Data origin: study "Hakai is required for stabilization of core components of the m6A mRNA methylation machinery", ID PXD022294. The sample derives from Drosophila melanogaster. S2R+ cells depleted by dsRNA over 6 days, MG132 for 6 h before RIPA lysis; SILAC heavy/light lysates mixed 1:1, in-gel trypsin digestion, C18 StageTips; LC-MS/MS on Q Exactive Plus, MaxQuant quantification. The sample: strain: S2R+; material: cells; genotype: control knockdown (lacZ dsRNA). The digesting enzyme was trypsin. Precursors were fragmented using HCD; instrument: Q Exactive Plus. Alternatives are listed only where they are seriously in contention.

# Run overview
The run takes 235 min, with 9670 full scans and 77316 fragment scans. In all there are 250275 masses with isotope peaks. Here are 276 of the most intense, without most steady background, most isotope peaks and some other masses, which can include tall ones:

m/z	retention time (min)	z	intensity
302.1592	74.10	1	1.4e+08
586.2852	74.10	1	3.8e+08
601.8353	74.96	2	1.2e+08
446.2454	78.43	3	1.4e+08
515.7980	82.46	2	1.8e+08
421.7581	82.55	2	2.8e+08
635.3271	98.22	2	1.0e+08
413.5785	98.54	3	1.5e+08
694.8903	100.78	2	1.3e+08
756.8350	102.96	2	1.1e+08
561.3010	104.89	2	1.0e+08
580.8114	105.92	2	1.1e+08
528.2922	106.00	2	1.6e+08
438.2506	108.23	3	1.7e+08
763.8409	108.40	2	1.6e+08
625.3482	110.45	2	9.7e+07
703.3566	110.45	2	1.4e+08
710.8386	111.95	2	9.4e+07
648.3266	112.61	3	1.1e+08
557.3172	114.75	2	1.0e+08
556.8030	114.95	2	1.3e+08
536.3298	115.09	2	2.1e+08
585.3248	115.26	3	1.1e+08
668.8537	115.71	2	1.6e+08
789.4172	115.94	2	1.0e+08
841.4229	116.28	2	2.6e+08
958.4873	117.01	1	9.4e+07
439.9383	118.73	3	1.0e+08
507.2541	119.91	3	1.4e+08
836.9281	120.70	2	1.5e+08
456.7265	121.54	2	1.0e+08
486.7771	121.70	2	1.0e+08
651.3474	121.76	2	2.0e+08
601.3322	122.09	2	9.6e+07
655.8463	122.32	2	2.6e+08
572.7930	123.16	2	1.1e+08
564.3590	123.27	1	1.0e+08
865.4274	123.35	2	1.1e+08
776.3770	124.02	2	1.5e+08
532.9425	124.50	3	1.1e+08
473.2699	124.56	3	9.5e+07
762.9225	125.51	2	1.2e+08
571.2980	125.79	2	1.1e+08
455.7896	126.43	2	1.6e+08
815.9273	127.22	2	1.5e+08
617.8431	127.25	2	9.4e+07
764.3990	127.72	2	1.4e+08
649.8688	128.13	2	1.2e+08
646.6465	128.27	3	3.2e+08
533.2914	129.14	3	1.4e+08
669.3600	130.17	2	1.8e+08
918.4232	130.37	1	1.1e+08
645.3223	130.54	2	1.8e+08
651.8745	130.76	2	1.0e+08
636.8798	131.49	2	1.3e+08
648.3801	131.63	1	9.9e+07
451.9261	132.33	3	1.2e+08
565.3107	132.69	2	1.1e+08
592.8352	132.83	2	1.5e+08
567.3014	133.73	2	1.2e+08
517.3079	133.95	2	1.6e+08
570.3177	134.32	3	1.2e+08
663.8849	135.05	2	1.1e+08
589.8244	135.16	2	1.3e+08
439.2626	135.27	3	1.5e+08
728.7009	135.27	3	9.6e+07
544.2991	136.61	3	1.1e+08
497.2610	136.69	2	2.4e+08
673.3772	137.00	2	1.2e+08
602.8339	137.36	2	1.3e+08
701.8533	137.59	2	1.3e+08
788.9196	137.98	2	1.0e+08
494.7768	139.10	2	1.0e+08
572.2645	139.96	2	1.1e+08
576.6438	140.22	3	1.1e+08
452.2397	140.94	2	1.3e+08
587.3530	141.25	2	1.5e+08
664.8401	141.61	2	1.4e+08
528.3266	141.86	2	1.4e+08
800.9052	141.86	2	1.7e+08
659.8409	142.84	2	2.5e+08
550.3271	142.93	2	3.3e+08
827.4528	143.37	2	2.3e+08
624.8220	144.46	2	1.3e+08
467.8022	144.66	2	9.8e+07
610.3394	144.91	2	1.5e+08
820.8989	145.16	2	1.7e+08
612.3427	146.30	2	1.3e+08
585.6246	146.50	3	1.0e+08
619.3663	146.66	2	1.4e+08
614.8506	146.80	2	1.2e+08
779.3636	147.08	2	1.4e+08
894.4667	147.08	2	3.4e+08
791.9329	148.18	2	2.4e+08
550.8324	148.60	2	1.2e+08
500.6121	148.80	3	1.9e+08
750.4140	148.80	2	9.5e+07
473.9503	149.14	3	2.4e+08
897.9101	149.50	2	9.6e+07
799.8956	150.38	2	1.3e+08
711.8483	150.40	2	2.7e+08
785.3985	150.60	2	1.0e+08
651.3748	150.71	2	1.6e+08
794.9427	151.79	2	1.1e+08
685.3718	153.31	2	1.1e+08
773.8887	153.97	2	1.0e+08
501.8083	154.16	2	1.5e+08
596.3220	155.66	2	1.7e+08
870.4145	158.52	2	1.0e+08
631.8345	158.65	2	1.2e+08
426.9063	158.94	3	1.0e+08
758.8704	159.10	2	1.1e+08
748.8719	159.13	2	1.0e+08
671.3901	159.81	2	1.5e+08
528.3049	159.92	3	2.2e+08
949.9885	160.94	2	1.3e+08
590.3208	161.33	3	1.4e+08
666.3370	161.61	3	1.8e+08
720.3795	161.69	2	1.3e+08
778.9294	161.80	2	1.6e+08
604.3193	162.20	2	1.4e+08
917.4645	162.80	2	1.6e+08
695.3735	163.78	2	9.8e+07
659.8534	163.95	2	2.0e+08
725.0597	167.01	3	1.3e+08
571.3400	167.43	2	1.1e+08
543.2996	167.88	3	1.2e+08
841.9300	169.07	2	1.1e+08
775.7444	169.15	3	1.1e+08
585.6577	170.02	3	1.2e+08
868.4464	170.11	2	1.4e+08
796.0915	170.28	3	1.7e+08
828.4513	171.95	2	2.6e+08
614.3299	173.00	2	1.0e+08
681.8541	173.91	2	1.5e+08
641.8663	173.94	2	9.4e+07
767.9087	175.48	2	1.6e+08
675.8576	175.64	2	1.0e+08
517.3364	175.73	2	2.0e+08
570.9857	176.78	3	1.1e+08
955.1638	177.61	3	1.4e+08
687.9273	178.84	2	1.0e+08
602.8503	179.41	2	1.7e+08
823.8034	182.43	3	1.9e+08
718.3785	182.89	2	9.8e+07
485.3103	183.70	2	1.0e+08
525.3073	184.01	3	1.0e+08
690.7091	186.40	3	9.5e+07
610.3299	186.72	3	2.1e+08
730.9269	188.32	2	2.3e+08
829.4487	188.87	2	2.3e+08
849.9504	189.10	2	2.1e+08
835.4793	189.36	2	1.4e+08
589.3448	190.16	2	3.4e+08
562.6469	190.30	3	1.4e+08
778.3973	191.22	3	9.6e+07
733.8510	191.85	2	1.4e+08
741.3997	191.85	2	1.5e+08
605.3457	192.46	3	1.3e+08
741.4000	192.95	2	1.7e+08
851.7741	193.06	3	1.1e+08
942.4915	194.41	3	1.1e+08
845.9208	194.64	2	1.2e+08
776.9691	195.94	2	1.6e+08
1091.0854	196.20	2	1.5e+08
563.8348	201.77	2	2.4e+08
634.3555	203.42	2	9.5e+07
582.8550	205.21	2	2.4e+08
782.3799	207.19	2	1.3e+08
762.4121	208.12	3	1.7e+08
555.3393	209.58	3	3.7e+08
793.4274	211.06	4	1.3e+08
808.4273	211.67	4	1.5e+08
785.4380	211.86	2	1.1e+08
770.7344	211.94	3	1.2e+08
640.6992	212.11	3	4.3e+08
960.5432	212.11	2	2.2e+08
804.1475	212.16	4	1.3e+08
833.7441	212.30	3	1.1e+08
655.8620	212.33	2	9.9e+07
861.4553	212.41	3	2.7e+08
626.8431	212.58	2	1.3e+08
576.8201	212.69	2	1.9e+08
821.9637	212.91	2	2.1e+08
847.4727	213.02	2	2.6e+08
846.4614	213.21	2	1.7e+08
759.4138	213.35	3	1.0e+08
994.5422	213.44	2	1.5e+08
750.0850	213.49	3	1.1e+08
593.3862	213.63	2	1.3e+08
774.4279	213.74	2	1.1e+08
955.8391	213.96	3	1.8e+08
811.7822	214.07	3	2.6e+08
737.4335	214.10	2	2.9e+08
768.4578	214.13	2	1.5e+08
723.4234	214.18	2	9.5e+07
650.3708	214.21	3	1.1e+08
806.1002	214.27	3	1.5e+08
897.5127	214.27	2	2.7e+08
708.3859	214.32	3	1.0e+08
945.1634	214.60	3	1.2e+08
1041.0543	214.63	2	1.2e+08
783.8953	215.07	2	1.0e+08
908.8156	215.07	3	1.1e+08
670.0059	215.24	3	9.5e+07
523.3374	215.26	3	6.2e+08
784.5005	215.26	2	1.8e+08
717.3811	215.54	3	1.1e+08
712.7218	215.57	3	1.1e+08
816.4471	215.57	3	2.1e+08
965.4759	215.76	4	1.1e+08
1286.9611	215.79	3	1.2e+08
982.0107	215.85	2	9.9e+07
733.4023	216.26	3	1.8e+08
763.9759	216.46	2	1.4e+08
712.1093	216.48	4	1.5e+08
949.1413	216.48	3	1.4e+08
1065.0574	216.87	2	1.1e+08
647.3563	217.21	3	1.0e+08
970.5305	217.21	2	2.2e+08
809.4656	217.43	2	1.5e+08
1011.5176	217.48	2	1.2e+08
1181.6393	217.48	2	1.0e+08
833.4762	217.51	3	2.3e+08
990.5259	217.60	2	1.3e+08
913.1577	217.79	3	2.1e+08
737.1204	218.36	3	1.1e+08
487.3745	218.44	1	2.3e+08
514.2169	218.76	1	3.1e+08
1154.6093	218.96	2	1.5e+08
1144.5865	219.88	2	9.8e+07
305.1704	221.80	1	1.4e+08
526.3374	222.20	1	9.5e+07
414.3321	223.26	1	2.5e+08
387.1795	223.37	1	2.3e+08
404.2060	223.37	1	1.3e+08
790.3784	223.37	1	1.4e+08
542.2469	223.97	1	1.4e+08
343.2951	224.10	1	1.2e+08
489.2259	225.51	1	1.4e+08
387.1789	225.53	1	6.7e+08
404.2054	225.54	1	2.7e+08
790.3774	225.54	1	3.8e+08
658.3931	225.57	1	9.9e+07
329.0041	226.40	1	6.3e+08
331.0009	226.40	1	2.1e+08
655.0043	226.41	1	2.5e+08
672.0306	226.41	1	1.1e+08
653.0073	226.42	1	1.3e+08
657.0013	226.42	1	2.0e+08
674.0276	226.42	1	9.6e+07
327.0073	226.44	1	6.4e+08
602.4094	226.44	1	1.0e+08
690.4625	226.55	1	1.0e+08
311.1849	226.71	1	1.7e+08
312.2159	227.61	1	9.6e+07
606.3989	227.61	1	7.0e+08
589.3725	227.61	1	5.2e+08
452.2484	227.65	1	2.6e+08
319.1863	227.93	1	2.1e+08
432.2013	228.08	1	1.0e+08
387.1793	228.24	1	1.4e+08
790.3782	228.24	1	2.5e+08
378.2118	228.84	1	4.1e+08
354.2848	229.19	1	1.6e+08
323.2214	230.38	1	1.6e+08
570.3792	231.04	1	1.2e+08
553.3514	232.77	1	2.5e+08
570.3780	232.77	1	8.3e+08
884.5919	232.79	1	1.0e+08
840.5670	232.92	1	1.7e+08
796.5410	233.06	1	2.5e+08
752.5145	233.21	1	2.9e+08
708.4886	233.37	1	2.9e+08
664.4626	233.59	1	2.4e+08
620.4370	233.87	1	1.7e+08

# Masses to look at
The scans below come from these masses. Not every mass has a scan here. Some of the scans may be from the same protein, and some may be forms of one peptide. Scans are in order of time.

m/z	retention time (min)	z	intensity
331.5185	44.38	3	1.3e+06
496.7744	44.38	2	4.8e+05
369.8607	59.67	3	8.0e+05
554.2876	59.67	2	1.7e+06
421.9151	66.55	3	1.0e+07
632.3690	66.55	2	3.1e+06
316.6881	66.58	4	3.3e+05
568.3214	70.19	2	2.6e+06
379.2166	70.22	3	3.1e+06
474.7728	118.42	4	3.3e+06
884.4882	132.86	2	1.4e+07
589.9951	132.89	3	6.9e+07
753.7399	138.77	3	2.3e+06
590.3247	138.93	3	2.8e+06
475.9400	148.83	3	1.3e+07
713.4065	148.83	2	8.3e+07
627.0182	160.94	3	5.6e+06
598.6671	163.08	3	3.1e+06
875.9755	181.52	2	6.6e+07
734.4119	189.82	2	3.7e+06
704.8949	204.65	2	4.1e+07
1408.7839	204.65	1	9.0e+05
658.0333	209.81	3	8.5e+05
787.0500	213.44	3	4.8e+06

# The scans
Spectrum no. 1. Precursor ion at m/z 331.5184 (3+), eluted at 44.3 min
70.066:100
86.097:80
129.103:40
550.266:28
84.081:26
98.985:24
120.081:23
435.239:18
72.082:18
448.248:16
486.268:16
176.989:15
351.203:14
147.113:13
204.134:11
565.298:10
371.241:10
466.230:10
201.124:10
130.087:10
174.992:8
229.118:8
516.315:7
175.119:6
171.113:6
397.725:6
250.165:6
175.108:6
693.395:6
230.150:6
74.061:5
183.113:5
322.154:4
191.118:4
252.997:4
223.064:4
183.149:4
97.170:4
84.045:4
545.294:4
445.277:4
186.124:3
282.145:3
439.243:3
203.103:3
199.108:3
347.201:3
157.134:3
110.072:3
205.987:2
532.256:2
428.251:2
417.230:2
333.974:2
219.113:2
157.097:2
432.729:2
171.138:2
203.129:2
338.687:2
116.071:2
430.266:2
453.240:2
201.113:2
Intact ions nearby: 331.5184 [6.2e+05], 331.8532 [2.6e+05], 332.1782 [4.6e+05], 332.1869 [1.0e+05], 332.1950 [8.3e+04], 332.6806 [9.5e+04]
Best candidate: PTTKVDFGK
Confidence: near certain
Ion assignments: 70.066 (imm P); 72.082 (imm V); 74.061 (y1^2); 84.081 (imm K-17); 120.081 (imm F); 129.103 (y1-18); 130.087 (y1-17); 147.113 (y1); 171.113 (a2); 175.108 (int(TT-28)); 186.124 (y2-18); 199.108 (b2); 203.103 (int(TT)); 204.134 (y2); 230.150 (int(TK)); 282.145 (b3-18); 338.687 (y6-17^2); 347.201 (y6^2); 351.203 (y3); 397.725 (y7^2); 428.251 (b4); 430.266 (int(TTKV)); 439.243 (y8-18^2); 448.248 (y8^2); 466.230 (y4); 565.298 (y5); 693.395 (y6)

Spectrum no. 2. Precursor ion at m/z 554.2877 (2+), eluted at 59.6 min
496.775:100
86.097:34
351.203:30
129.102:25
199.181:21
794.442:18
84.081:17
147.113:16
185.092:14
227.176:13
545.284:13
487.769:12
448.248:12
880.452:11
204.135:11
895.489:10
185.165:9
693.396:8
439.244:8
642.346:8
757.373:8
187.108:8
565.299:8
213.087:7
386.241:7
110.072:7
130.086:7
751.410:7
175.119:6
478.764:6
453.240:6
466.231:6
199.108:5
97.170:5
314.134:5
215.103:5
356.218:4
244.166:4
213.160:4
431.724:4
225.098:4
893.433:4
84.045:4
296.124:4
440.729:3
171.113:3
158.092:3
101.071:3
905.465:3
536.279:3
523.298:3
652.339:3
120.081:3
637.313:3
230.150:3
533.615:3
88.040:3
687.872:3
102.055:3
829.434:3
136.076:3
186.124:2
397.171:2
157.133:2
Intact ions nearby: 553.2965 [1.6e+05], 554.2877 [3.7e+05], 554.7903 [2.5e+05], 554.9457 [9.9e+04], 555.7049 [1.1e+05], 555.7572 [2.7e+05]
Compared with scan 1, the neutral mass is about 115.03 Da heavier. The peaks in common include scan 1's y1, y2, y3, y4, y5, y6 and y8^2. Moved by the same mass: that scan's b2 to 314.134 (b3 here).
Best candidate: DPTTKVDFGK
Confidence: near certain
Ion assignments: 84.081 (imm K-17); 88.040 (a1); 120.081 (imm F); 129.102 (y1-18); 130.086 (y1-17); 147.113 (y1); 171.113 (int(PT-28)); 185.092 (a2); 186.124 (y2-18); 187.108 (y2-17); 199.108 (int(PT)); 204.135 (y2); 213.087 (b2); 215.103 (int(VD)); 230.150 (int(TK)); 296.124 (b3-18); 314.134 (b3); 351.203 (y3); 397.171 (b4-18); 439.244 (y8-18^2); 448.248 (y8^2); 466.231 (y4); 487.769 (y9-18^2); 496.775 (y9^2); 545.284 (prec-18^2); 565.299 (y5); 642.346 (b6); 693.396 (y6); 757.373 (b7); 794.442 (y7); 895.489 (y8)

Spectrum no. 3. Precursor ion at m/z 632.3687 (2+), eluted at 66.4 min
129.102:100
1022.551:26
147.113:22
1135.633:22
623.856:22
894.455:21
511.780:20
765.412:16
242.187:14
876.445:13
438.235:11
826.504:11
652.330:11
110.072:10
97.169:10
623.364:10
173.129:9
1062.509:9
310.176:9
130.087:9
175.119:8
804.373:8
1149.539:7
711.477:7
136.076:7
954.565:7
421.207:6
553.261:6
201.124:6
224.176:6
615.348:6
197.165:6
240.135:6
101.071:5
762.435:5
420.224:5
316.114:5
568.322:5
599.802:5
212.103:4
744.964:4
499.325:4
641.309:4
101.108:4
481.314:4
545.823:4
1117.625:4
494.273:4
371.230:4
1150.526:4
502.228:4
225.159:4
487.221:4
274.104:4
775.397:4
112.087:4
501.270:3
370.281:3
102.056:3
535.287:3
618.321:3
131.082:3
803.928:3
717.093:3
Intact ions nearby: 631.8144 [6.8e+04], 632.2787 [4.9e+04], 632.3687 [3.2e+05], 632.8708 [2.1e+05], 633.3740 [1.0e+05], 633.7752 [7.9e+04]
Best candidate: KLKELVDQYK
Confidence: near certain
Ion assignments: 101.071 (imm Q); 101.108 (a1); 102.056 (imm E); 129.102 (y1-18); 130.087 (y1-17); 136.076 (imm Y); 147.113 (y1); 224.176 (b2-18); 225.159 (b2-17); 242.187 (b2); 310.176 (y2); 370.281 (b3); 371.230 (int(LKE)); 420.224 (y3-18); 421.207 (y3-17); 438.235 (y3); 481.314 (b4-18); 499.325 (b4); 511.780 (y8^2); 553.261 (y4); 568.322 (y9^2); 623.364 (prec-18^2); 623.856 (prec-17^2); 652.330 (y5); 711.477 (b6); 765.412 (y6); 826.504 (b7); 876.445 (y7-18); 894.455 (y7); 954.565 (b8); 1022.551 (y8); 1117.625 (b9); 1135.633 (y9)

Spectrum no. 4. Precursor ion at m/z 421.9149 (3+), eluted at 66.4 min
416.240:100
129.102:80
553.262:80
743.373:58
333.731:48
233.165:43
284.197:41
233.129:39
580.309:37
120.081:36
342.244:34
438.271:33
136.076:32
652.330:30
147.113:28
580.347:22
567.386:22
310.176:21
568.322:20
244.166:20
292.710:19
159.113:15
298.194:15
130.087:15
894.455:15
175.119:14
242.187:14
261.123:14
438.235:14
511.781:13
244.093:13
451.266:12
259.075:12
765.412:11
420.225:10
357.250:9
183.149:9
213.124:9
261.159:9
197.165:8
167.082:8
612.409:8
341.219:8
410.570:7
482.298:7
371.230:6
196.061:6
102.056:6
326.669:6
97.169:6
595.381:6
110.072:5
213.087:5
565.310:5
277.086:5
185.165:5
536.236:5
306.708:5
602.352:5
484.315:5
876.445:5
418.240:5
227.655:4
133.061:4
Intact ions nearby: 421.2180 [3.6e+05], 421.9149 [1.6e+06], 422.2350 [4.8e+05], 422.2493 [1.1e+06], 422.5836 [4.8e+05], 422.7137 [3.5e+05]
Same neutral mass as scan 3, at another charge and at about the same time. The peaks in common include scan 3's y2, y3, y4, y5, y6, y7, y8^2 and y9^2.
Best candidate: KLKELVDQYK
Confidence: near certain
Ion assignments: 102.056 (imm E); 129.102 (y1-18); 130.087 (y1-17); 136.076 (imm Y); 147.113 (y1); 242.187 (b2); 298.194 (b5-17^2); 306.708 (b5^2); 310.176 (y2); 326.669 (y5^2); 371.230 (int(LKE)); 416.240 (prec-17^3); 420.225 (y3-18); 438.235 (y3); 482.298 (b4-17); 484.315 (int(LKEL)); 511.781 (y8^2); 536.236 (y4-17); 553.262 (y4); 568.322 (y9^2); 595.381 (b5-17); 612.409 (b5); 652.330 (y5); 765.412 (y6); 876.445 (y7-18); 894.455 (y7)

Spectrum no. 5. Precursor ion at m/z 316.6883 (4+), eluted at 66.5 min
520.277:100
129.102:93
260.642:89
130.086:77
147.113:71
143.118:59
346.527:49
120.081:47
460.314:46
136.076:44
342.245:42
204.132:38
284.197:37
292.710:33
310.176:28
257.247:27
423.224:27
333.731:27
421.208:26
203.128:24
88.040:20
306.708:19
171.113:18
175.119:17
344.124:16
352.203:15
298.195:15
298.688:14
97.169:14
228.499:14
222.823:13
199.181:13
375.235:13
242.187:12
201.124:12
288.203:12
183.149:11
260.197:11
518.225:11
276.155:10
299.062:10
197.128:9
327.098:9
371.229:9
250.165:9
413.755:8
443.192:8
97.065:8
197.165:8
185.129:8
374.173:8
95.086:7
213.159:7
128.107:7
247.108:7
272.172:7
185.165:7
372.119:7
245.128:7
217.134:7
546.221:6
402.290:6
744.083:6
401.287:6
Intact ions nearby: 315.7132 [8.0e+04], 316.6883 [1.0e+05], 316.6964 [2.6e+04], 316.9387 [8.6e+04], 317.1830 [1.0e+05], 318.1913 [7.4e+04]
The same neutral mass as scan 4, at another charge and at about the same time. Shared peaks include that scan's b2, b5^2, y1 and y2.
Best candidate: KLKELVDQYK
Confidence: near certain
Ion assignments: 88.040 (imm D); 129.102 (y1-18); 130.086 (y1-17); 136.076 (imm Y); 147.113 (y1); 242.187 (b2); 250.165 (b4^2); 298.195 (b5-17^2); 306.708 (b5^2); 310.176 (y2); 371.229 (int(LKE)); 413.755 (b7^2); 421.208 (y3-17)

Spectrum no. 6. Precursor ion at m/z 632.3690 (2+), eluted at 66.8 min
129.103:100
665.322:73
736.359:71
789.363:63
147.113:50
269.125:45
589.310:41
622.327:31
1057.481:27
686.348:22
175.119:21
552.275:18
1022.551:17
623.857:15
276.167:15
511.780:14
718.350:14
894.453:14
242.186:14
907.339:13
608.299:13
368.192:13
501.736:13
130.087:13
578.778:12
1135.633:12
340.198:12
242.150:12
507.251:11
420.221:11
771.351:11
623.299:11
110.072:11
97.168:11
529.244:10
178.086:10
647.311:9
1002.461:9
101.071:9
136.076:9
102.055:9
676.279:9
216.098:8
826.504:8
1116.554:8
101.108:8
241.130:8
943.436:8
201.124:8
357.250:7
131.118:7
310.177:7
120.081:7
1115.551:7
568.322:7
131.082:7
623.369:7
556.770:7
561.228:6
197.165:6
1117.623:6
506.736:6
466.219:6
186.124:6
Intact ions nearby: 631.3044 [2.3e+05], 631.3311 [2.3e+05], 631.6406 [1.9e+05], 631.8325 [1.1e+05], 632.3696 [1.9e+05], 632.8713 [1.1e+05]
Same neutral mass as scan 4, in a different charge state and at about the same time. Recurring here: scan 4's b2, y1, y2, y7, y8^2 and y9^2.
Best candidate: KLKELVDQYK
Confidence: near certain
Ion assignments: 101.071 (imm Q); 101.108 (a1); 102.055 (imm E); 129.103 (y1-18); 130.087 (y1-17); 136.076 (imm Y); 147.113 (y1); 242.186 (b2); 310.177 (y2); 420.221 (y3-18); 511.780 (y8^2); 568.322 (y9^2); 623.369 (prec-18^2); 623.857 (prec-17^2); 826.504 (b7); 894.453 (y7); 1022.551 (y8); 1117.623 (b9); 1135.633 (y9)

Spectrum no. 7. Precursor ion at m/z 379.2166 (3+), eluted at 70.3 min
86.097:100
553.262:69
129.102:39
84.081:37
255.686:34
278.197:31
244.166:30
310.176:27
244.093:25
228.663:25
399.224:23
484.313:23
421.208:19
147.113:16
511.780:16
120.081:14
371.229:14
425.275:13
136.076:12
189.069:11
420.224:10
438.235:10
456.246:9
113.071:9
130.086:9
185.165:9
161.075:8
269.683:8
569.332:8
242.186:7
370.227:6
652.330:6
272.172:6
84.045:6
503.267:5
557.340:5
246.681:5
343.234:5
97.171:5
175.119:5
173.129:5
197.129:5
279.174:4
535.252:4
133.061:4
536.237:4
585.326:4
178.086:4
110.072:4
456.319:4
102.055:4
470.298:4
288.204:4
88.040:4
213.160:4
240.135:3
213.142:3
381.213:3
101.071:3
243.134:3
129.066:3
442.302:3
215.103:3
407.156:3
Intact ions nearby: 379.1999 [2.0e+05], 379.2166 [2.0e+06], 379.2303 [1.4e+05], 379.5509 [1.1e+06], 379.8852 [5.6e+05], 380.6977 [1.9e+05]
Compared with scan 3, the neutral mass is about 128.09 Da lighter. Recurring here: scan 3's y1, y2, y3, y4, y5 and y8^2. Moved by the same mass: scan 3's b3 to 242.186 (b2 here), b4 to 371.229 (b3 here).
Best candidate: LKELVDQYK
Confidence: near certain
Ion assignments: 84.045 (imm E-18); 84.081 (imm K-17); 86.097 (imm L/I); 88.040 (imm D); 101.071 (imm Q); 102.055 (imm E); 129.102 (y1-18); 130.086 (y1-17); 136.076 (imm Y); 147.113 (y1); 185.165 (int(LV-28)); 213.160 (int(LV)); 215.103 (int(VD)); 242.186 (b2); 243.134 (int(EL)); 244.093 (int(DQ)); 310.176 (y2); 343.234 (a3); 371.229 (b3); 407.156 (int(DQY)); 420.224 (y3-18); 421.208 (y3-17); 438.235 (y3); 456.246 (int(LVDQ)); 456.319 (a4); 470.298 (int(KELV)); 484.313 (b4); 503.267 (y8-17^2); 511.780 (y8^2); 535.252 (y4-18); 536.237 (y4-17); 553.262 (y4); 652.330 (y5)

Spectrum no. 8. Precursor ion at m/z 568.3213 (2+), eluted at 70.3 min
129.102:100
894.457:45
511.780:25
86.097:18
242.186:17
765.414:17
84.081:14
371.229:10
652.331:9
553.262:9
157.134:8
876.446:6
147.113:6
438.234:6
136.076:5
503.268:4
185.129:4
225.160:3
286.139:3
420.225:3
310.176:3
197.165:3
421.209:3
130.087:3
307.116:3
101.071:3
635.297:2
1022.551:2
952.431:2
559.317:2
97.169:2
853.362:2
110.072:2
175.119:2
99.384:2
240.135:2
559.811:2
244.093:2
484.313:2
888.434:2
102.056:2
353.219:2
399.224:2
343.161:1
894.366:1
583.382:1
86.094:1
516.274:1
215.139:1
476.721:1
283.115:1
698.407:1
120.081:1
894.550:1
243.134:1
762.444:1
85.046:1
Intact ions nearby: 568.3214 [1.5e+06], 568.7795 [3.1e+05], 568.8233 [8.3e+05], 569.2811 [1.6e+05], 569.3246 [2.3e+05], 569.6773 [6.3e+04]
Same neutral mass as scan 7, at another charge and at about the same time. Recurring here: scan 7's b3, b4, y1, y2, y3, y4, y5 and y8^2.
Best candidate: LKELVDQYK
Confidence: near certain
Ion assignments: 84.081 (imm K-17); 86.097 (imm L/I); 101.071 (imm Q); 102.056 (imm E); 129.102 (y1-18); 130.087 (y1-17); 136.076 (imm Y); 147.113 (y1); 215.139 (int(EL-28)); 225.160 (b2-17); 242.186 (b2); 243.134 (int(EL)); 244.093 (int(DQ)); 310.176 (y2); 343.161 (int(VDQ)); 353.219 (b3-18); 371.229 (b3); 420.225 (y3-18); 421.209 (y3-17); 438.234 (y3); 484.313 (b4); 503.268 (y8-17^2); 511.780 (y8^2); 553.262 (y4); 559.317 (prec-18^2); 559.811 (prec-17^2); 583.382 (b5); 652.331 (y5); 698.407 (b6); 765.414 (y6); 876.446 (y7-18); 894.457 (y7); 1022.551 (y8)

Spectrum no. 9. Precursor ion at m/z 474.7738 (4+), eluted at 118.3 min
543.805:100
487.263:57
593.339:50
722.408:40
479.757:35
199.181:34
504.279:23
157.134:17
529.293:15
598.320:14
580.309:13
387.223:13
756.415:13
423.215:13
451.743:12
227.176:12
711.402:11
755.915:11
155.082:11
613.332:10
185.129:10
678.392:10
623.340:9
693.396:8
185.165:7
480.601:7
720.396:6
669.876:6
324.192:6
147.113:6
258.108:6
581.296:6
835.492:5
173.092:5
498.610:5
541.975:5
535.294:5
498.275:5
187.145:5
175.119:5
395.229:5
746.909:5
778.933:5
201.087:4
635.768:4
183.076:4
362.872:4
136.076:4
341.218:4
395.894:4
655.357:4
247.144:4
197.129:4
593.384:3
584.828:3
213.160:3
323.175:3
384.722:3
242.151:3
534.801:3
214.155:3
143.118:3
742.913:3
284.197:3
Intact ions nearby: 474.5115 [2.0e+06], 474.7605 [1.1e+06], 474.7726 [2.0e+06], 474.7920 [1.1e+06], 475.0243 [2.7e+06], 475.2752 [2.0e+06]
Best candidate: QLVAEGLVLAEQRGERK
Confidence: near certain
Ion assignments: 147.113 (y1); 157.134 (int(LA-28)); 173.092 (int(AE-28)); 183.076 (int(AE-18)); 185.129 (int(LA)); 185.165 (int(LV-28)); 201.087 (int(AE)); 213.160 (int(LV)); 214.155 (a2); 242.151 (b2); 258.108 (int(EQ)); 284.197 (int(LVA)); 324.192 (b3-17); 341.218 (b3); 362.872 (y9^3); 387.223 (y6^2); 395.229 (b4-17); 395.894 (y10^3); 451.743 (y7^2); 487.263 (y8^2); 534.801 (y9-18^2); 535.294 (y9-17^2); 543.805 (y9^2); 580.309 (b6-18); 581.296 (b6-17); 584.828 (y10-17^2); 593.339 (y10^2); 598.320 (b6); 669.876 (y12-17^2); 678.392 (y12^2); 693.396 (b7-18); 711.402 (b7); 742.913 (y13^2); 756.415 (y6-17)

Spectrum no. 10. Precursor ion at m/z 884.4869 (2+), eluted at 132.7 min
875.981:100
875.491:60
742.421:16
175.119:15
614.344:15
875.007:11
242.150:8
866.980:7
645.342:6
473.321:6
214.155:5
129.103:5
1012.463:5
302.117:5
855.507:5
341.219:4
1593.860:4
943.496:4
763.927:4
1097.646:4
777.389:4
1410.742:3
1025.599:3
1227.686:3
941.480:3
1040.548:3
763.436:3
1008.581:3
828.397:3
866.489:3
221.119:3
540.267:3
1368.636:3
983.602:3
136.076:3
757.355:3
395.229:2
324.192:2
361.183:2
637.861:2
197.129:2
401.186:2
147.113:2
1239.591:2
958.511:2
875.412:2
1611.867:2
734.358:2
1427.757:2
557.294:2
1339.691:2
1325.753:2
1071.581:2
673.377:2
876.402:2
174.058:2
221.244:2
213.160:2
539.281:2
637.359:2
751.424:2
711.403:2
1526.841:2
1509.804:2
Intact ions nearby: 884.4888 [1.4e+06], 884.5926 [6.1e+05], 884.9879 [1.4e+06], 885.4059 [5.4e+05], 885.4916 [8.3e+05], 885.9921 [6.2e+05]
Against scan 9, this peptide measures about 128.11 Da lighter. Recurring here: scan 9's b2, b3 and b7. Shifted by that mass, divided by the ion's charge: scan 9's y12^2 to 614.344 (y11^2 here).
Best candidate: QLVAEGLVLAEQRGER
Confidence: near certain
Ion assignments: 175.119 (y1); 213.160 (int(LV)); 214.155 (a2); 242.150 (b2); 324.192 (b3-17); 341.219 (b3); 361.183 (y3); 395.229 (b4-17); 614.344 (y11^2); 645.342 (y5); 711.403 (b7); 757.355 (y6-17); 763.927 (y14^2); 828.397 (y7-17); 875.491 (prec-18^2); 875.981 (prec-17^2); 941.480 (y8-17); 958.511 (y8); 1040.548 (y9-17); 1227.686 (y11); 1339.691 (y12-17); 1410.742 (y13-17); 1427.757 (y13); 1509.804 (y14-17); 1526.841 (y14); 1593.860 (b15)

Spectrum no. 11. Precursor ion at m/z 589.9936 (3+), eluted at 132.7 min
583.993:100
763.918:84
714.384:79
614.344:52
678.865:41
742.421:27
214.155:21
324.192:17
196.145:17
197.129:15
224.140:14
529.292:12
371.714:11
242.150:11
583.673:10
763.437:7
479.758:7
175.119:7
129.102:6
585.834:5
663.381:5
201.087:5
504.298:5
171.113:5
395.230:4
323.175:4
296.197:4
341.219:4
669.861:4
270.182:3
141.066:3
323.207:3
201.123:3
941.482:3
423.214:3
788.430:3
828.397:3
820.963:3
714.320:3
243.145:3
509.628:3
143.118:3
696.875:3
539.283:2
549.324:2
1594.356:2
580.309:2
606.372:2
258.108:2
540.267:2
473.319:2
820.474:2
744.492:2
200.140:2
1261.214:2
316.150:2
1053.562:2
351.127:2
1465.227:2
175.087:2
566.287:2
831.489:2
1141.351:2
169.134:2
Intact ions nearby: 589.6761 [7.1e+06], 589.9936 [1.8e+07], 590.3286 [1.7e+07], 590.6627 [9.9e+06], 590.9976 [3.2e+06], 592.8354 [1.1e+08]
Same neutral mass as scan 10, in a different charge state and at about the same time. Recurring here: that scan's b2, b3, y1, y11^2 and y14^2.
Best candidate: QLVAEGLVLAEQRGER
Confidence: near certain
Ion assignments: 143.118 (int(VA-28)); 171.113 (int(VA)); 175.119 (y1); 201.087 (int(AE)); 214.155 (a2); 224.140 (b2-18); 242.150 (b2); 258.108 (int(EQ)); 270.182 (int(GLV)); 323.175 (y5^2); 323.207 (b3-18); 324.192 (b3-17); 341.219 (b3); 395.230 (b4-17); 423.214 (y7^2); 479.758 (y8^2); 529.292 (y9^2); 580.309 (b6-18); 583.993 (prec-18^3); 585.834 (y10^2); 614.344 (y11^2); 669.861 (y12-18^2); 678.865 (y12^2); 714.384 (y13^2); 763.918 (y14^2); 788.430 (b15-18^2); 828.397 (y7-17); 941.482 (y8-17)

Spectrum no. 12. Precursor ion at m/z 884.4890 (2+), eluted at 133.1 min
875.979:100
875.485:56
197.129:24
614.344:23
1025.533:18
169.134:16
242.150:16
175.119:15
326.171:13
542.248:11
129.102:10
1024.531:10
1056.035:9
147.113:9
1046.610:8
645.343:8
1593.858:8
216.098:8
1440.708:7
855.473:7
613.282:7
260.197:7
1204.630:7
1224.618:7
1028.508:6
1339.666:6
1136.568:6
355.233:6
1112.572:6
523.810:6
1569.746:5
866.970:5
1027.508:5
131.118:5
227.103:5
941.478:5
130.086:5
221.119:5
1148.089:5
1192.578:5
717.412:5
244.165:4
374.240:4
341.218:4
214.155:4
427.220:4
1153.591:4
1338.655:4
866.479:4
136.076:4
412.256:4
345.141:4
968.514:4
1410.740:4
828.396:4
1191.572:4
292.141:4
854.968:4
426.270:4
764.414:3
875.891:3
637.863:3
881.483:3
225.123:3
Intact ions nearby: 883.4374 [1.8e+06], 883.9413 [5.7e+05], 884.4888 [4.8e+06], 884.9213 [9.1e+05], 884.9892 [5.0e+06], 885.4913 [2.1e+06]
The same precursor as scan 10 and at about the same time. The peaks in common include that scan's b2, b3, b15, y1, y5 and y11^2.
Best candidate: QLVAEGLVLAEQRGER
Confidence: very likely
Ion assignments: 175.119 (y1); 214.155 (a2); 225.123 (b2-17); 242.150 (b2); 341.218 (b3); 412.256 (b4); 614.344 (y11^2); 645.343 (y5); 828.396 (y7-17); 875.485 (prec-18^2); 875.979 (prec-17^2); 941.478 (y8-17); 1410.740 (y13-17); 1593.858 (b15)

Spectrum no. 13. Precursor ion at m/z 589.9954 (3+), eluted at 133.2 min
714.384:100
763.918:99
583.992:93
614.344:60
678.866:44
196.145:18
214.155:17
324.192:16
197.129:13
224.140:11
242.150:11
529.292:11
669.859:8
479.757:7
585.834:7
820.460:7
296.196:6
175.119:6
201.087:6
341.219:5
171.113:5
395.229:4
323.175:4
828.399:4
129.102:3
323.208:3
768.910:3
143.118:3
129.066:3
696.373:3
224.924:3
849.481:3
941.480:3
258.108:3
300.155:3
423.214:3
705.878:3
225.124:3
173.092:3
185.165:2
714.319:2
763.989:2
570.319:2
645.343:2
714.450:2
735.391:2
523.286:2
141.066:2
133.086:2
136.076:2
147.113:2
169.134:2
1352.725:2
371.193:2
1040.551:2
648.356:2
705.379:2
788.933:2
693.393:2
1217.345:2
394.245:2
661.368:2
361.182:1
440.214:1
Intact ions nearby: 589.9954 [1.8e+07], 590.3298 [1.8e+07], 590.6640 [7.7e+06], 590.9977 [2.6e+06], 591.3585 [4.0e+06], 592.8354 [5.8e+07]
Same neutral mass as scan 12, at another charge and at about the same time. Shared peaks include scan 12's b2, b3, y1, y5 and y11^2.
Best candidate: QLVAEGLVLAEQRGER
Confidence: near certain
Ion assignments: 143.118 (int(VA-28)); 171.113 (int(VA)); 173.092 (int(AE-28)); 175.119 (y1); 201.087 (int(AE)); 214.155 (a2); 224.140 (b2-18); 225.124 (b2-17); 242.150 (b2); 258.108 (int(EQ)); 300.155 (int(VAE)); 323.175 (y5^2); 323.208 (b3-18); 324.192 (b3-17); 341.219 (b3); 361.182 (y3); 371.193 (int(AEGL)); 394.245 (b4-18); 395.229 (b4-17); 423.214 (y7^2); 479.757 (y8^2); 523.286 (b5-18); 529.292 (y9^2); 583.992 (prec-18^3); 585.834 (y10^2); 614.344 (y11^2); 645.343 (y5); 669.859 (y12-18^2); 678.866 (y12^2); 693.393 (b7-18); 705.379 (y13-18^2); 705.878 (y13-18^2 iso1); 714.384 (y13^2); 763.918 (y14^2); 820.460 (y15^2); 828.399 (y7-17); 941.480 (y8-17); 1040.551 (y9-17)

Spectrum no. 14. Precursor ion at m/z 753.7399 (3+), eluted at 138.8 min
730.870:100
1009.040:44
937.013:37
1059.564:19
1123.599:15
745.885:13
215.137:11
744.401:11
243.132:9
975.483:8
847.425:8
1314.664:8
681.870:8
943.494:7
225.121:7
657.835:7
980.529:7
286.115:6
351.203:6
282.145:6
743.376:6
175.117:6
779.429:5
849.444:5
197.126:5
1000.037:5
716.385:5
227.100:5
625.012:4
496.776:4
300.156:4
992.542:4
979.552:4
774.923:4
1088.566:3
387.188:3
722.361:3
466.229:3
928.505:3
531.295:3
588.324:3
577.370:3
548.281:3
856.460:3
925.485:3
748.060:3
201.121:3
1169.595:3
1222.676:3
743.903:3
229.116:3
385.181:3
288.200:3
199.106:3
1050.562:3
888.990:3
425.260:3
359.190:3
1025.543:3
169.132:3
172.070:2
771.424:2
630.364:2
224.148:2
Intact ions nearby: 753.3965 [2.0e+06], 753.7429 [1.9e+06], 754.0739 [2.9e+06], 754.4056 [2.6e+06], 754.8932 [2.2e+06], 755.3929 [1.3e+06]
Best candidate: [Acetyl]-VTGSPNLATLRDPTTKVDFGK
Confidence: long shot
Ion assignments: 215.137 (a2); 225.121 (b2-18); 243.132 (b2); 282.145 (b3-18); 300.156 (b3); 351.203 (y3); 359.190 (a4); 387.188 (b4); 466.229 (y4); 496.776 (y9^2); 748.060 (prec-17^3); 774.923 (y14^2); 928.505 (y17-17^2); 937.013 (y17^2); 980.529 (y18^2); 992.542 (y9); 1000.037 (y19-18^2); 1009.040 (y19^2); 1050.562 (y20-18^2); 1059.564 (y20^2)

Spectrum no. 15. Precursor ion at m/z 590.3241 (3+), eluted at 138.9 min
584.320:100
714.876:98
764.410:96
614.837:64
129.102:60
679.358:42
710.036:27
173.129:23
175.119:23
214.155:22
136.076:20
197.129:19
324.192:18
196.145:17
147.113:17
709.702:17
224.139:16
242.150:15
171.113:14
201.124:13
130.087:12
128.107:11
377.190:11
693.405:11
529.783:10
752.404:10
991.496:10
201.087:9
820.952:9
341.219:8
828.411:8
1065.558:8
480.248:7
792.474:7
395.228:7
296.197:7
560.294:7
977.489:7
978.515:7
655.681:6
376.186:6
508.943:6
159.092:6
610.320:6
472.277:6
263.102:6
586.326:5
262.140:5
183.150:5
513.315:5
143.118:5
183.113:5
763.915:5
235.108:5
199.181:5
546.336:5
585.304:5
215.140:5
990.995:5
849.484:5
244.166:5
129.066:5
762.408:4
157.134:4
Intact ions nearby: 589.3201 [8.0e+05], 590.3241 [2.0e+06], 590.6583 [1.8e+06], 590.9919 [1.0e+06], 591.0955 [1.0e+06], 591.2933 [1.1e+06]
Compared with scan 13, this peptide measures about 0.99 Da heavier. Recurring here: that scan's b2, b3 and y1. Moved by the same mass, divided by the ion's charge: that scan's y8^2 to 480.248, y9^2 to 529.783, y10^2 to 586.326, y11^2 to 614.837, y12^2 to 679.358.
Best candidate: QLVAEGLVLAEQ[Deamidated]RGER
Confidence: very likely
Ion assignments: 143.118 (int(VA-28)); 171.113 (int(VA)); 175.119 (y1); 201.087 (int(AE)); 214.155 (a2); 224.139 (b2-18); 242.150 (b2); 324.192 (b3-17); 341.219 (b3); 395.228 (b4-17); 480.248 (y8^2); 529.783 (y9^2); 584.320 (prec-18^3); 586.326 (y10^2); 614.837 (y11^2); 679.358 (y12^2); 714.876 (y13^2); 764.410 (y14^2); 820.952 (y15^2)

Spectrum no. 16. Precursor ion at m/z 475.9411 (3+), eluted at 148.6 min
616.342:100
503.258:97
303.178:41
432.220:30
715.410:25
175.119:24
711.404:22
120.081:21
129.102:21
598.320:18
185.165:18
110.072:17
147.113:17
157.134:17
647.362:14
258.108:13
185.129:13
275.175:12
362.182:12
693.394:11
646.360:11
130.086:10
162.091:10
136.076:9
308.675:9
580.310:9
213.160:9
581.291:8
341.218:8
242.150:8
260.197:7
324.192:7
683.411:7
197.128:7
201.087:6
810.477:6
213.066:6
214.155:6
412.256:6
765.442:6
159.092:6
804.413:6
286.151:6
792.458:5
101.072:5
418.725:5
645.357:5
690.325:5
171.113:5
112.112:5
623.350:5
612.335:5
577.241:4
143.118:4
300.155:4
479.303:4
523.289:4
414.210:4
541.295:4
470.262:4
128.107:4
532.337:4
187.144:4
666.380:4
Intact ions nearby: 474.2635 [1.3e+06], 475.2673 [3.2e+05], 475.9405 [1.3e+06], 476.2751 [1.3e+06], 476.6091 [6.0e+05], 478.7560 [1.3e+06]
Compared with scan 11, this peptide measures about 342.16 Da lighter. Recurring here: scan 11's b2, b3 and y1. Moved by the same mass, divided by the ion's charge: that scan's y8^2 to 308.675 (y5^2 here).
Best candidate: QLVAEGLVLAEQR
Confidence: near certain
Ion assignments: 101.072 (a1); 143.118 (int(VA-28)); 157.134 (int(LA-28)); 171.113 (int(VA)); 175.119 (y1); 185.129 (int(LA)); 185.165 (int(LV-28)); 201.087 (int(AE)); 213.160 (int(LV)); 214.155 (a2); 242.150 (b2); 258.108 (int(EQ)); 286.151 (y2-17); 300.155 (int(VAE)); 303.178 (y2); 308.675 (y5^2); 324.192 (b3-17); 341.218 (b3); 412.256 (b4); 414.210 (y3-18); 432.220 (y3); 470.262 (prec-17^3); 503.258 (y4); 523.289 (b5-18); 541.295 (b5); 580.310 (b6-18); 581.291 (b6-17); 598.320 (b6); 616.342 (y5); 683.411 (a7); 693.394 (b7-18); 711.404 (b7); 715.410 (y6); 792.458 (b8-18); 810.477 (b8)

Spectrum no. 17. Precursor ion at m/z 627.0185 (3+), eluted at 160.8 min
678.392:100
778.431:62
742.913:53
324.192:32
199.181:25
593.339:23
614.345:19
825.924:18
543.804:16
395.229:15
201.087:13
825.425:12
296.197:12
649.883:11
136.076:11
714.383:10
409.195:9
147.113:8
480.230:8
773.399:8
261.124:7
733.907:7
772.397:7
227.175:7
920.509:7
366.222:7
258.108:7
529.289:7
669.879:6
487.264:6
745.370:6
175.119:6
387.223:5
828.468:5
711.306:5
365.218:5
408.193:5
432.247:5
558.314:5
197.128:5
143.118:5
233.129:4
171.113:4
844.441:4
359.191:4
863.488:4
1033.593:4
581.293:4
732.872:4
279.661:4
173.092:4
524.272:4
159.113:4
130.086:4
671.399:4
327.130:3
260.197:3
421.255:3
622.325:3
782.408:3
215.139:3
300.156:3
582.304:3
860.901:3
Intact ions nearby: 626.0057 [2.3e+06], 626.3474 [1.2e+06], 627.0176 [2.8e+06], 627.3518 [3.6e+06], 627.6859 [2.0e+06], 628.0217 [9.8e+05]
Compared with scan 9, this peptide measures about 17.03 Da lighter. Shared peaks include that scan's y1, y6^2, y8^2, y9^2, y10^2, y12^2 and y13^2. Moved by the same mass: scan 9's b3 to 324.192, b6 to 581.293.
Best candidate: [Gln->pyro-Glu]-QLVAEGLVLAEQRGERK
Confidence: near certain
Ion assignments: 130.086 (y1-17); 143.118 (int(VA-28)); 147.113 (y1); 171.113 (int(VA)); 173.092 (int(AE-28)); 197.128 (a2); 201.087 (int(AE)); 258.108 (int(EQ)); 296.197 (a3); 300.156 (int(VAE)); 324.192 (b3); 387.223 (y6^2); 395.229 (b4); 487.264 (y8^2); 524.272 (b5); 543.804 (y9^2); 581.293 (b6); 593.339 (y10^2); 649.883 (y11^2); 669.879 (y12-17^2); 678.392 (y12^2); 733.907 (y13-18^2); 742.913 (y13^2); 778.431 (y14^2)

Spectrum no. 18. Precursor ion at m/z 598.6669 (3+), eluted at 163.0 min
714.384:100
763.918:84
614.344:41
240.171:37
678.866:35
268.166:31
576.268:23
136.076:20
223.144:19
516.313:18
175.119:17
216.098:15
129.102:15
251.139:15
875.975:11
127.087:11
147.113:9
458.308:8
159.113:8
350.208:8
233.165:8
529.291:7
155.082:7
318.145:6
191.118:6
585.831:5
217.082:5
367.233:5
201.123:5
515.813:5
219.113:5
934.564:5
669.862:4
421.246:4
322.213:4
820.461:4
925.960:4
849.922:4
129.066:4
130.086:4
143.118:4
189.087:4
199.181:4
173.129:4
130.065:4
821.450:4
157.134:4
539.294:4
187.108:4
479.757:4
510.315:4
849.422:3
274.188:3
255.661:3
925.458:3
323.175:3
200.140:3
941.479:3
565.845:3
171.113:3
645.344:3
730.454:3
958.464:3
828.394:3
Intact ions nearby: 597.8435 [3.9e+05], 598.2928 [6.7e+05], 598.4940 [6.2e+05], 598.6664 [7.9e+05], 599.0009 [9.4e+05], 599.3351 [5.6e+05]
Against scan 13, the neutral mass is about 26.01 Da heavier. Recurring here: that scan's y8^2, y9^2, y10^2, y11^2, y12^2, y13^2, y14^2 and y15^2. Moved by the same mass: scan 13's b2 to 268.166, b3 to 367.233.
Best candidate: [Delta:H(2)C(2)]-QLVAEGLVLAEQRGER
Confidence: likely
Ion assignments: 127.087 (a1); 143.118 (int(VA-28)); 155.082 (b1); 171.113 (int(VA)); 175.119 (y1); 240.171 (a2); 251.139 (b2-17); 268.166 (b2); 323.175 (y5^2); 350.208 (b3-17); 367.233 (b3); 421.246 (b4-17); 479.757 (y8^2); 529.291 (y9^2); 585.831 (y10^2); 614.344 (y11^2); 645.344 (y5); 669.862 (y12-18^2); 678.866 (y12^2); 714.384 (y13^2); 763.918 (y14^2); 820.461 (y15^2); 828.394 (y7-17); 941.479 (y8-17)

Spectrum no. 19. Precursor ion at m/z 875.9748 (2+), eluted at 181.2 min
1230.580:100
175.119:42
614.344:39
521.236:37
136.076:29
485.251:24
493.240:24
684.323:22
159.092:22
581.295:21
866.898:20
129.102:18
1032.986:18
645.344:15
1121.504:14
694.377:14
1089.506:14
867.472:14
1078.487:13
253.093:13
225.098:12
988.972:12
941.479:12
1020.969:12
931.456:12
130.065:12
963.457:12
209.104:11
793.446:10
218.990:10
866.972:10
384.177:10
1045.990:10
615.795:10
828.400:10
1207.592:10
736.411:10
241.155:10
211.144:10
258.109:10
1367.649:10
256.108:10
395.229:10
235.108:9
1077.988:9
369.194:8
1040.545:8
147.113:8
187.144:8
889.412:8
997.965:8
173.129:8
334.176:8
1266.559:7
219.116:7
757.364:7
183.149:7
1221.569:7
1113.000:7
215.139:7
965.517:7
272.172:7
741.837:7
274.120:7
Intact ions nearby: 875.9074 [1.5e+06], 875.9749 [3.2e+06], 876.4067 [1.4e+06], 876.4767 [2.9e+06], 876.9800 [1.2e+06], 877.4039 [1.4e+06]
Relative to scan 10, the neutral mass is about 17.02 Da lighter. Recurring here: that scan's y1, y5 and y11^2. Moved by the same mass: that scan's b7 to 694.377.
Best candidate: [Gln->pyro-Glu]-QLVAEGLVLAEQRGER
Confidence: very likely
Ion assignments: 175.119 (y1); 258.109 (int(AEG)); 395.229 (b4); 485.251 (int(AEQR)); 581.295 (b6); 614.344 (y11^2); 645.344 (y5); 694.377 (b7); 757.364 (y6-17); 793.446 (b8); 828.400 (y7-17); 866.972 (prec-18^2); 867.472 (prec-18^2 iso1); 941.479 (y8-17); 1040.545 (y9-17)

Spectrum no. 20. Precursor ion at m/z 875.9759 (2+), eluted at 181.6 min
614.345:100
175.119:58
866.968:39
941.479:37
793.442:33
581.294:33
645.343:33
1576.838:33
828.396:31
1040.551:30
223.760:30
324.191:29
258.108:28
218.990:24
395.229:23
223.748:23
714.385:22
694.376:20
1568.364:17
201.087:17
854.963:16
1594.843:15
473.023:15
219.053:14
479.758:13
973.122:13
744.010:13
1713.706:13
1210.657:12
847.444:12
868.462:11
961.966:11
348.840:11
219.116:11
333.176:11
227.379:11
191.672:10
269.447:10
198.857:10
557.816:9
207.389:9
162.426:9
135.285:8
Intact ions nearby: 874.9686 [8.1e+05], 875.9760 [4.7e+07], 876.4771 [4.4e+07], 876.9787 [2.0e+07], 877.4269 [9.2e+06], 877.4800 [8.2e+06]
The same precursor as scan 19 and at about the same time. The peaks in common include scan 19's b4, b6, b7, b8, y1, y5 and y11^2.
Best candidate: [Gln->pyro-Glu]-QLVAEGLVLAEQRGER
Confidence: near certain
Ion assignments: 175.119 (y1); 201.087 (int(AE)); 258.108 (int(EQ)); 324.191 (b3); 395.229 (b4); 479.758 (y8^2); 581.294 (b6); 614.345 (y11^2); 645.343 (y5); 694.376 (b7); 714.385 (y13^2); 793.442 (b8); 828.396 (y7-17); 866.968 (prec-18^2); 941.479 (y8-17); 1040.551 (y9-17); 1210.657 (y11-17); 1576.838 (b15)

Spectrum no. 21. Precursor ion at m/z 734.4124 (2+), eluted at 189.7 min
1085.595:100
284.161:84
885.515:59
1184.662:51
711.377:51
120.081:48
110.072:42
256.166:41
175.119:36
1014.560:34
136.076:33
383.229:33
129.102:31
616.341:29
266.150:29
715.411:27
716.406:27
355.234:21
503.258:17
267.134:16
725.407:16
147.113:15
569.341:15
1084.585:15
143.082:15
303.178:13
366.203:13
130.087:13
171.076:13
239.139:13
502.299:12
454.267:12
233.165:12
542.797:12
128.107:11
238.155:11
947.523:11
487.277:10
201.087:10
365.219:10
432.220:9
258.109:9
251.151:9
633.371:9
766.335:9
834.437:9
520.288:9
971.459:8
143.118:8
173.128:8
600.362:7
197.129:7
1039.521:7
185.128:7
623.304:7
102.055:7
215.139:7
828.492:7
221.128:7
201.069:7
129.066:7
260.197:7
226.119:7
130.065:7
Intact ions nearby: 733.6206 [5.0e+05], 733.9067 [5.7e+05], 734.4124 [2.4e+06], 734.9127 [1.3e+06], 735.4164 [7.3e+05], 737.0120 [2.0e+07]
Relative to scan 16, this peptide measures about 42.01 Da heavier. Recurring here: scan 16's y1, y2, y3, y4, y5 and y6. Shifted by that mass: that scan's b2 to 284.161, b3 to 383.229, b4 to 454.267.
Best candidate: [Acetyl]-QLVAEGLVLAEQR
Confidence: likely
Ion assignments: 102.055 (imm E); 143.082 (a1); 171.076 (b1); 175.119 (y1); 185.128 (int(LA)); 201.087 (int(AE)); 256.166 (a2); 258.109 (int(EQ)); 266.150 (b2-18); 267.134 (b2-17); 284.161 (b2); 303.178 (y2); 355.234 (a3); 365.219 (b3-18); 366.203 (b3-17); 383.229 (b3); 432.220 (y3); 454.267 (b4); 503.258 (y4); 616.341 (y5); 623.304 (b6-17); 715.411 (y6); 725.407 (prec-18^2); 828.492 (y7); 885.515 (y8); 1014.560 (y9); 1085.595 (y10); 1184.662 (y11)

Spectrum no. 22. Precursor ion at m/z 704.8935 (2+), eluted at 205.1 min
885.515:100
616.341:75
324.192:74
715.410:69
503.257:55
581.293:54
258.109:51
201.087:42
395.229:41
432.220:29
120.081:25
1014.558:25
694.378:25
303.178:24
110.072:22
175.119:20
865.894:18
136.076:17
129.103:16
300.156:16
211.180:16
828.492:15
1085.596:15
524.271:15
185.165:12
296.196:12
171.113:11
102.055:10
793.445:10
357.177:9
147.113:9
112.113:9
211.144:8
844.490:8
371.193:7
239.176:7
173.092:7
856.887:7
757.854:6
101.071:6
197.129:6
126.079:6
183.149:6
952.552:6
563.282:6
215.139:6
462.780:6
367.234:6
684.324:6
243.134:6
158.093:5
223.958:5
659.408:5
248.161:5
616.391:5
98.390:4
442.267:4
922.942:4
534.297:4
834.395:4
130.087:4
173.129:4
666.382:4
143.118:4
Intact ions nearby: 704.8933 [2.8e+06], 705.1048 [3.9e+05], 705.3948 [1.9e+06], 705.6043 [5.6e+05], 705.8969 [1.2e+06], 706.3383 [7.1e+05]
Compared with scan 16, the neutral mass is about 17.03 Da lighter. Shared peaks include scan 16's y1, y2, y3, y4, y5 and y6. Shifted by that mass: that scan's b3 to 324.192, b4 to 395.229, b5 to 524.271, b6 to 581.293, b7 to 694.378.
Best candidate: [Gln->pyro-Glu]-QLVAEGLVLAEQR
Confidence: near certain
Ion assignments: 101.071 (imm Q); 102.055 (imm E); 143.118 (int(VA-28)); 158.093 (y1-17); 171.113 (int(VA)); 173.092 (int(AE-28)); 175.119 (y1); 197.129 (a2); 201.087 (int(AE)); 258.109 (int(EQ)); 296.196 (a3); 300.156 (int(VAE)); 303.178 (y2); 324.192 (b3); 357.177 (int(VAEG)); 367.234 (a4); 371.193 (int(AEGL)); 395.229 (b4); 432.220 (y3); 503.257 (y4); 524.271 (b5); 534.297 (y10-18^2); 563.282 (b6-18); 581.293 (b6); 616.341 (y5); 666.382 (a7); 694.378 (b7); 715.410 (y6); 793.445 (b8); 828.492 (y7); 885.515 (y8); 1014.558 (y9); 1085.596 (y10)

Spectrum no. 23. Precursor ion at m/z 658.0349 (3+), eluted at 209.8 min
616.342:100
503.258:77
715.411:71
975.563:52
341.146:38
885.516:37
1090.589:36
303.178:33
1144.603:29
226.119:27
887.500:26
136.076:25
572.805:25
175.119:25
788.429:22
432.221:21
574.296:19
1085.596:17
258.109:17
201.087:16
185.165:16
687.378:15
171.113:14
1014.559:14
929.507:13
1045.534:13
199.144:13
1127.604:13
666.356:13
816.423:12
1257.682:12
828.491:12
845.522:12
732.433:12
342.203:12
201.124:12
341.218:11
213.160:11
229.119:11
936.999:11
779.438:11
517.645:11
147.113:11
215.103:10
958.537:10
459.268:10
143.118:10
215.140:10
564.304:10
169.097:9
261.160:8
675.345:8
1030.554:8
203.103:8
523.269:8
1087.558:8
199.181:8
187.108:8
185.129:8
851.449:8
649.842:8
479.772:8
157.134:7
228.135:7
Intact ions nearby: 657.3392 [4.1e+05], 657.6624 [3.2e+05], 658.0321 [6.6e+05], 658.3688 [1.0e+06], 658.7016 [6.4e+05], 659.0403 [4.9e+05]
Compared with scan 16, this peptide measures about 546.28 Da heavier. Recurring here: that scan's y1, y2, y3, y4, y5 and y6. Shifted by that mass: scan 16's b2 to 788.429 (b7 here), b3 to 887.500 (b8 here), b4 to 958.537 (b9 here), b6 to 1144.603 (b11 here), b7 to 1257.682 (b12 here).
Best candidate: VDFGKQLVAEGLVLAEQR
Confidence: near certain
Ion assignments: 143.118 (int(VA-28)); 157.134 (int(LA-28)); 171.113 (int(VA)); 175.119 (y1); 185.129 (int(LA)); 185.165 (int(LV-28)); 187.108 (a2); 201.087 (int(AE)); 213.160 (int(LV)); 215.103 (b2); 258.109 (int(EQ)); 303.178 (y2); 341.218 (int(QLV)); 432.221 (y3); 479.772 (b9^2); 503.258 (y4); 572.805 (b11^2); 616.342 (y5); 675.345 (b6); 715.411 (y6); 788.429 (b7); 828.491 (y7); 885.516 (y8); 887.500 (b8); 958.537 (b9); 1014.559 (y9); 1085.596 (y10); 1144.603 (b11); 1257.682 (b12)
Likely interfering peptide: YKDLLVLPTLELDNGLR [z=3] - 459.268 (y4); 574.296 (y5); 687.378 (y6); 732.433 (b6); 816.423 (y7); 929.507 (y8); 1030.554 (y9); 1127.604 (y10)

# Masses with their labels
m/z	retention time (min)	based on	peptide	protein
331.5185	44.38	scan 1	PTTKVDFGK	Tudor-SN
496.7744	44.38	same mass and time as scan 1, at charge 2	PTTKVDFGK	Tudor-SN
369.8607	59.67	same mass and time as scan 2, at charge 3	DPTTKVDFGK	Tudor-SN
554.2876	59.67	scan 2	DPTTKVDFGK	Tudor-SN
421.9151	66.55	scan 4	KLKELVDQYK	Tudor-SN
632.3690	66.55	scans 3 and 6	KLKELVDQYK	Tudor-SN
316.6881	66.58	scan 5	KLKELVDQYK	Tudor-SN
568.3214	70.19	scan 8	LKELVDQYK	Tudor-SN
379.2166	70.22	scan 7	LKELVDQYK	Tudor-SN
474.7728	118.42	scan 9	QLVAEGLVLAEQRGERK	Tudor-SN
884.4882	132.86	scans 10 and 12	QLVAEGLVLAEQRGER	Tudor-SN
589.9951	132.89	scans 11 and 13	QLVAEGLVLAEQRGER	Tudor-SN
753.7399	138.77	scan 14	[Acetyl]-VTGSPNLATLRDPTTKVDFGK (only a guess)	Tudor-SN, if the peptide is right
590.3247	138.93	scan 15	QLVAEGLVLAEQ[Deamidated]RGER	Tudor-SN
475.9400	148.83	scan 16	QLVAEGLVLAEQR	Tudor-SN
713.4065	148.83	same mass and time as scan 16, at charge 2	QLVAEGLVLAEQR	Tudor-SN
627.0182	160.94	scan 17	[Gln->pyro-Glu]-QLVAEGLVLAEQRGERK	Tudor-SN
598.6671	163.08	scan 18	[Delta:H(2)C(2)]-QLVAEGLVLAEQRGER (uncertain)	Tudor-SN, if the peptide is right
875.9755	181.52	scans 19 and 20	[Gln->pyro-Glu]-QLVAEGLVLAEQRGER	Tudor-SN
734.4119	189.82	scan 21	[Acetyl]-QLVAEGLVLAEQR (uncertain)	Tudor-SN, if the peptide is right
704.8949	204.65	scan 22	[Gln->pyro-Glu]-QLVAEGLVLAEQR	Tudor-SN
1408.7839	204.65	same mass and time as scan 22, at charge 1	[Gln->pyro-Glu]-QLVAEGLVLAEQR	Tudor-SN
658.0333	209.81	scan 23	VDFGKQLVAEGLVLAEQR	Tudor-SN
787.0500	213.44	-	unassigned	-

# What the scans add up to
- Scans 1, 2, 3, 4, 5, 6, 7, 8, 9, 10, 11, 12, 13, 15, 16, 17, 19, 20, 22 and 23: 8 peptides of Staphylococcal nuclease domain-containing protein 1 (Tudor-SN, Q9W0S7). These scans cover residues 863-898 of its 926 residues. Scans 14, 18 and 21 may belong here too.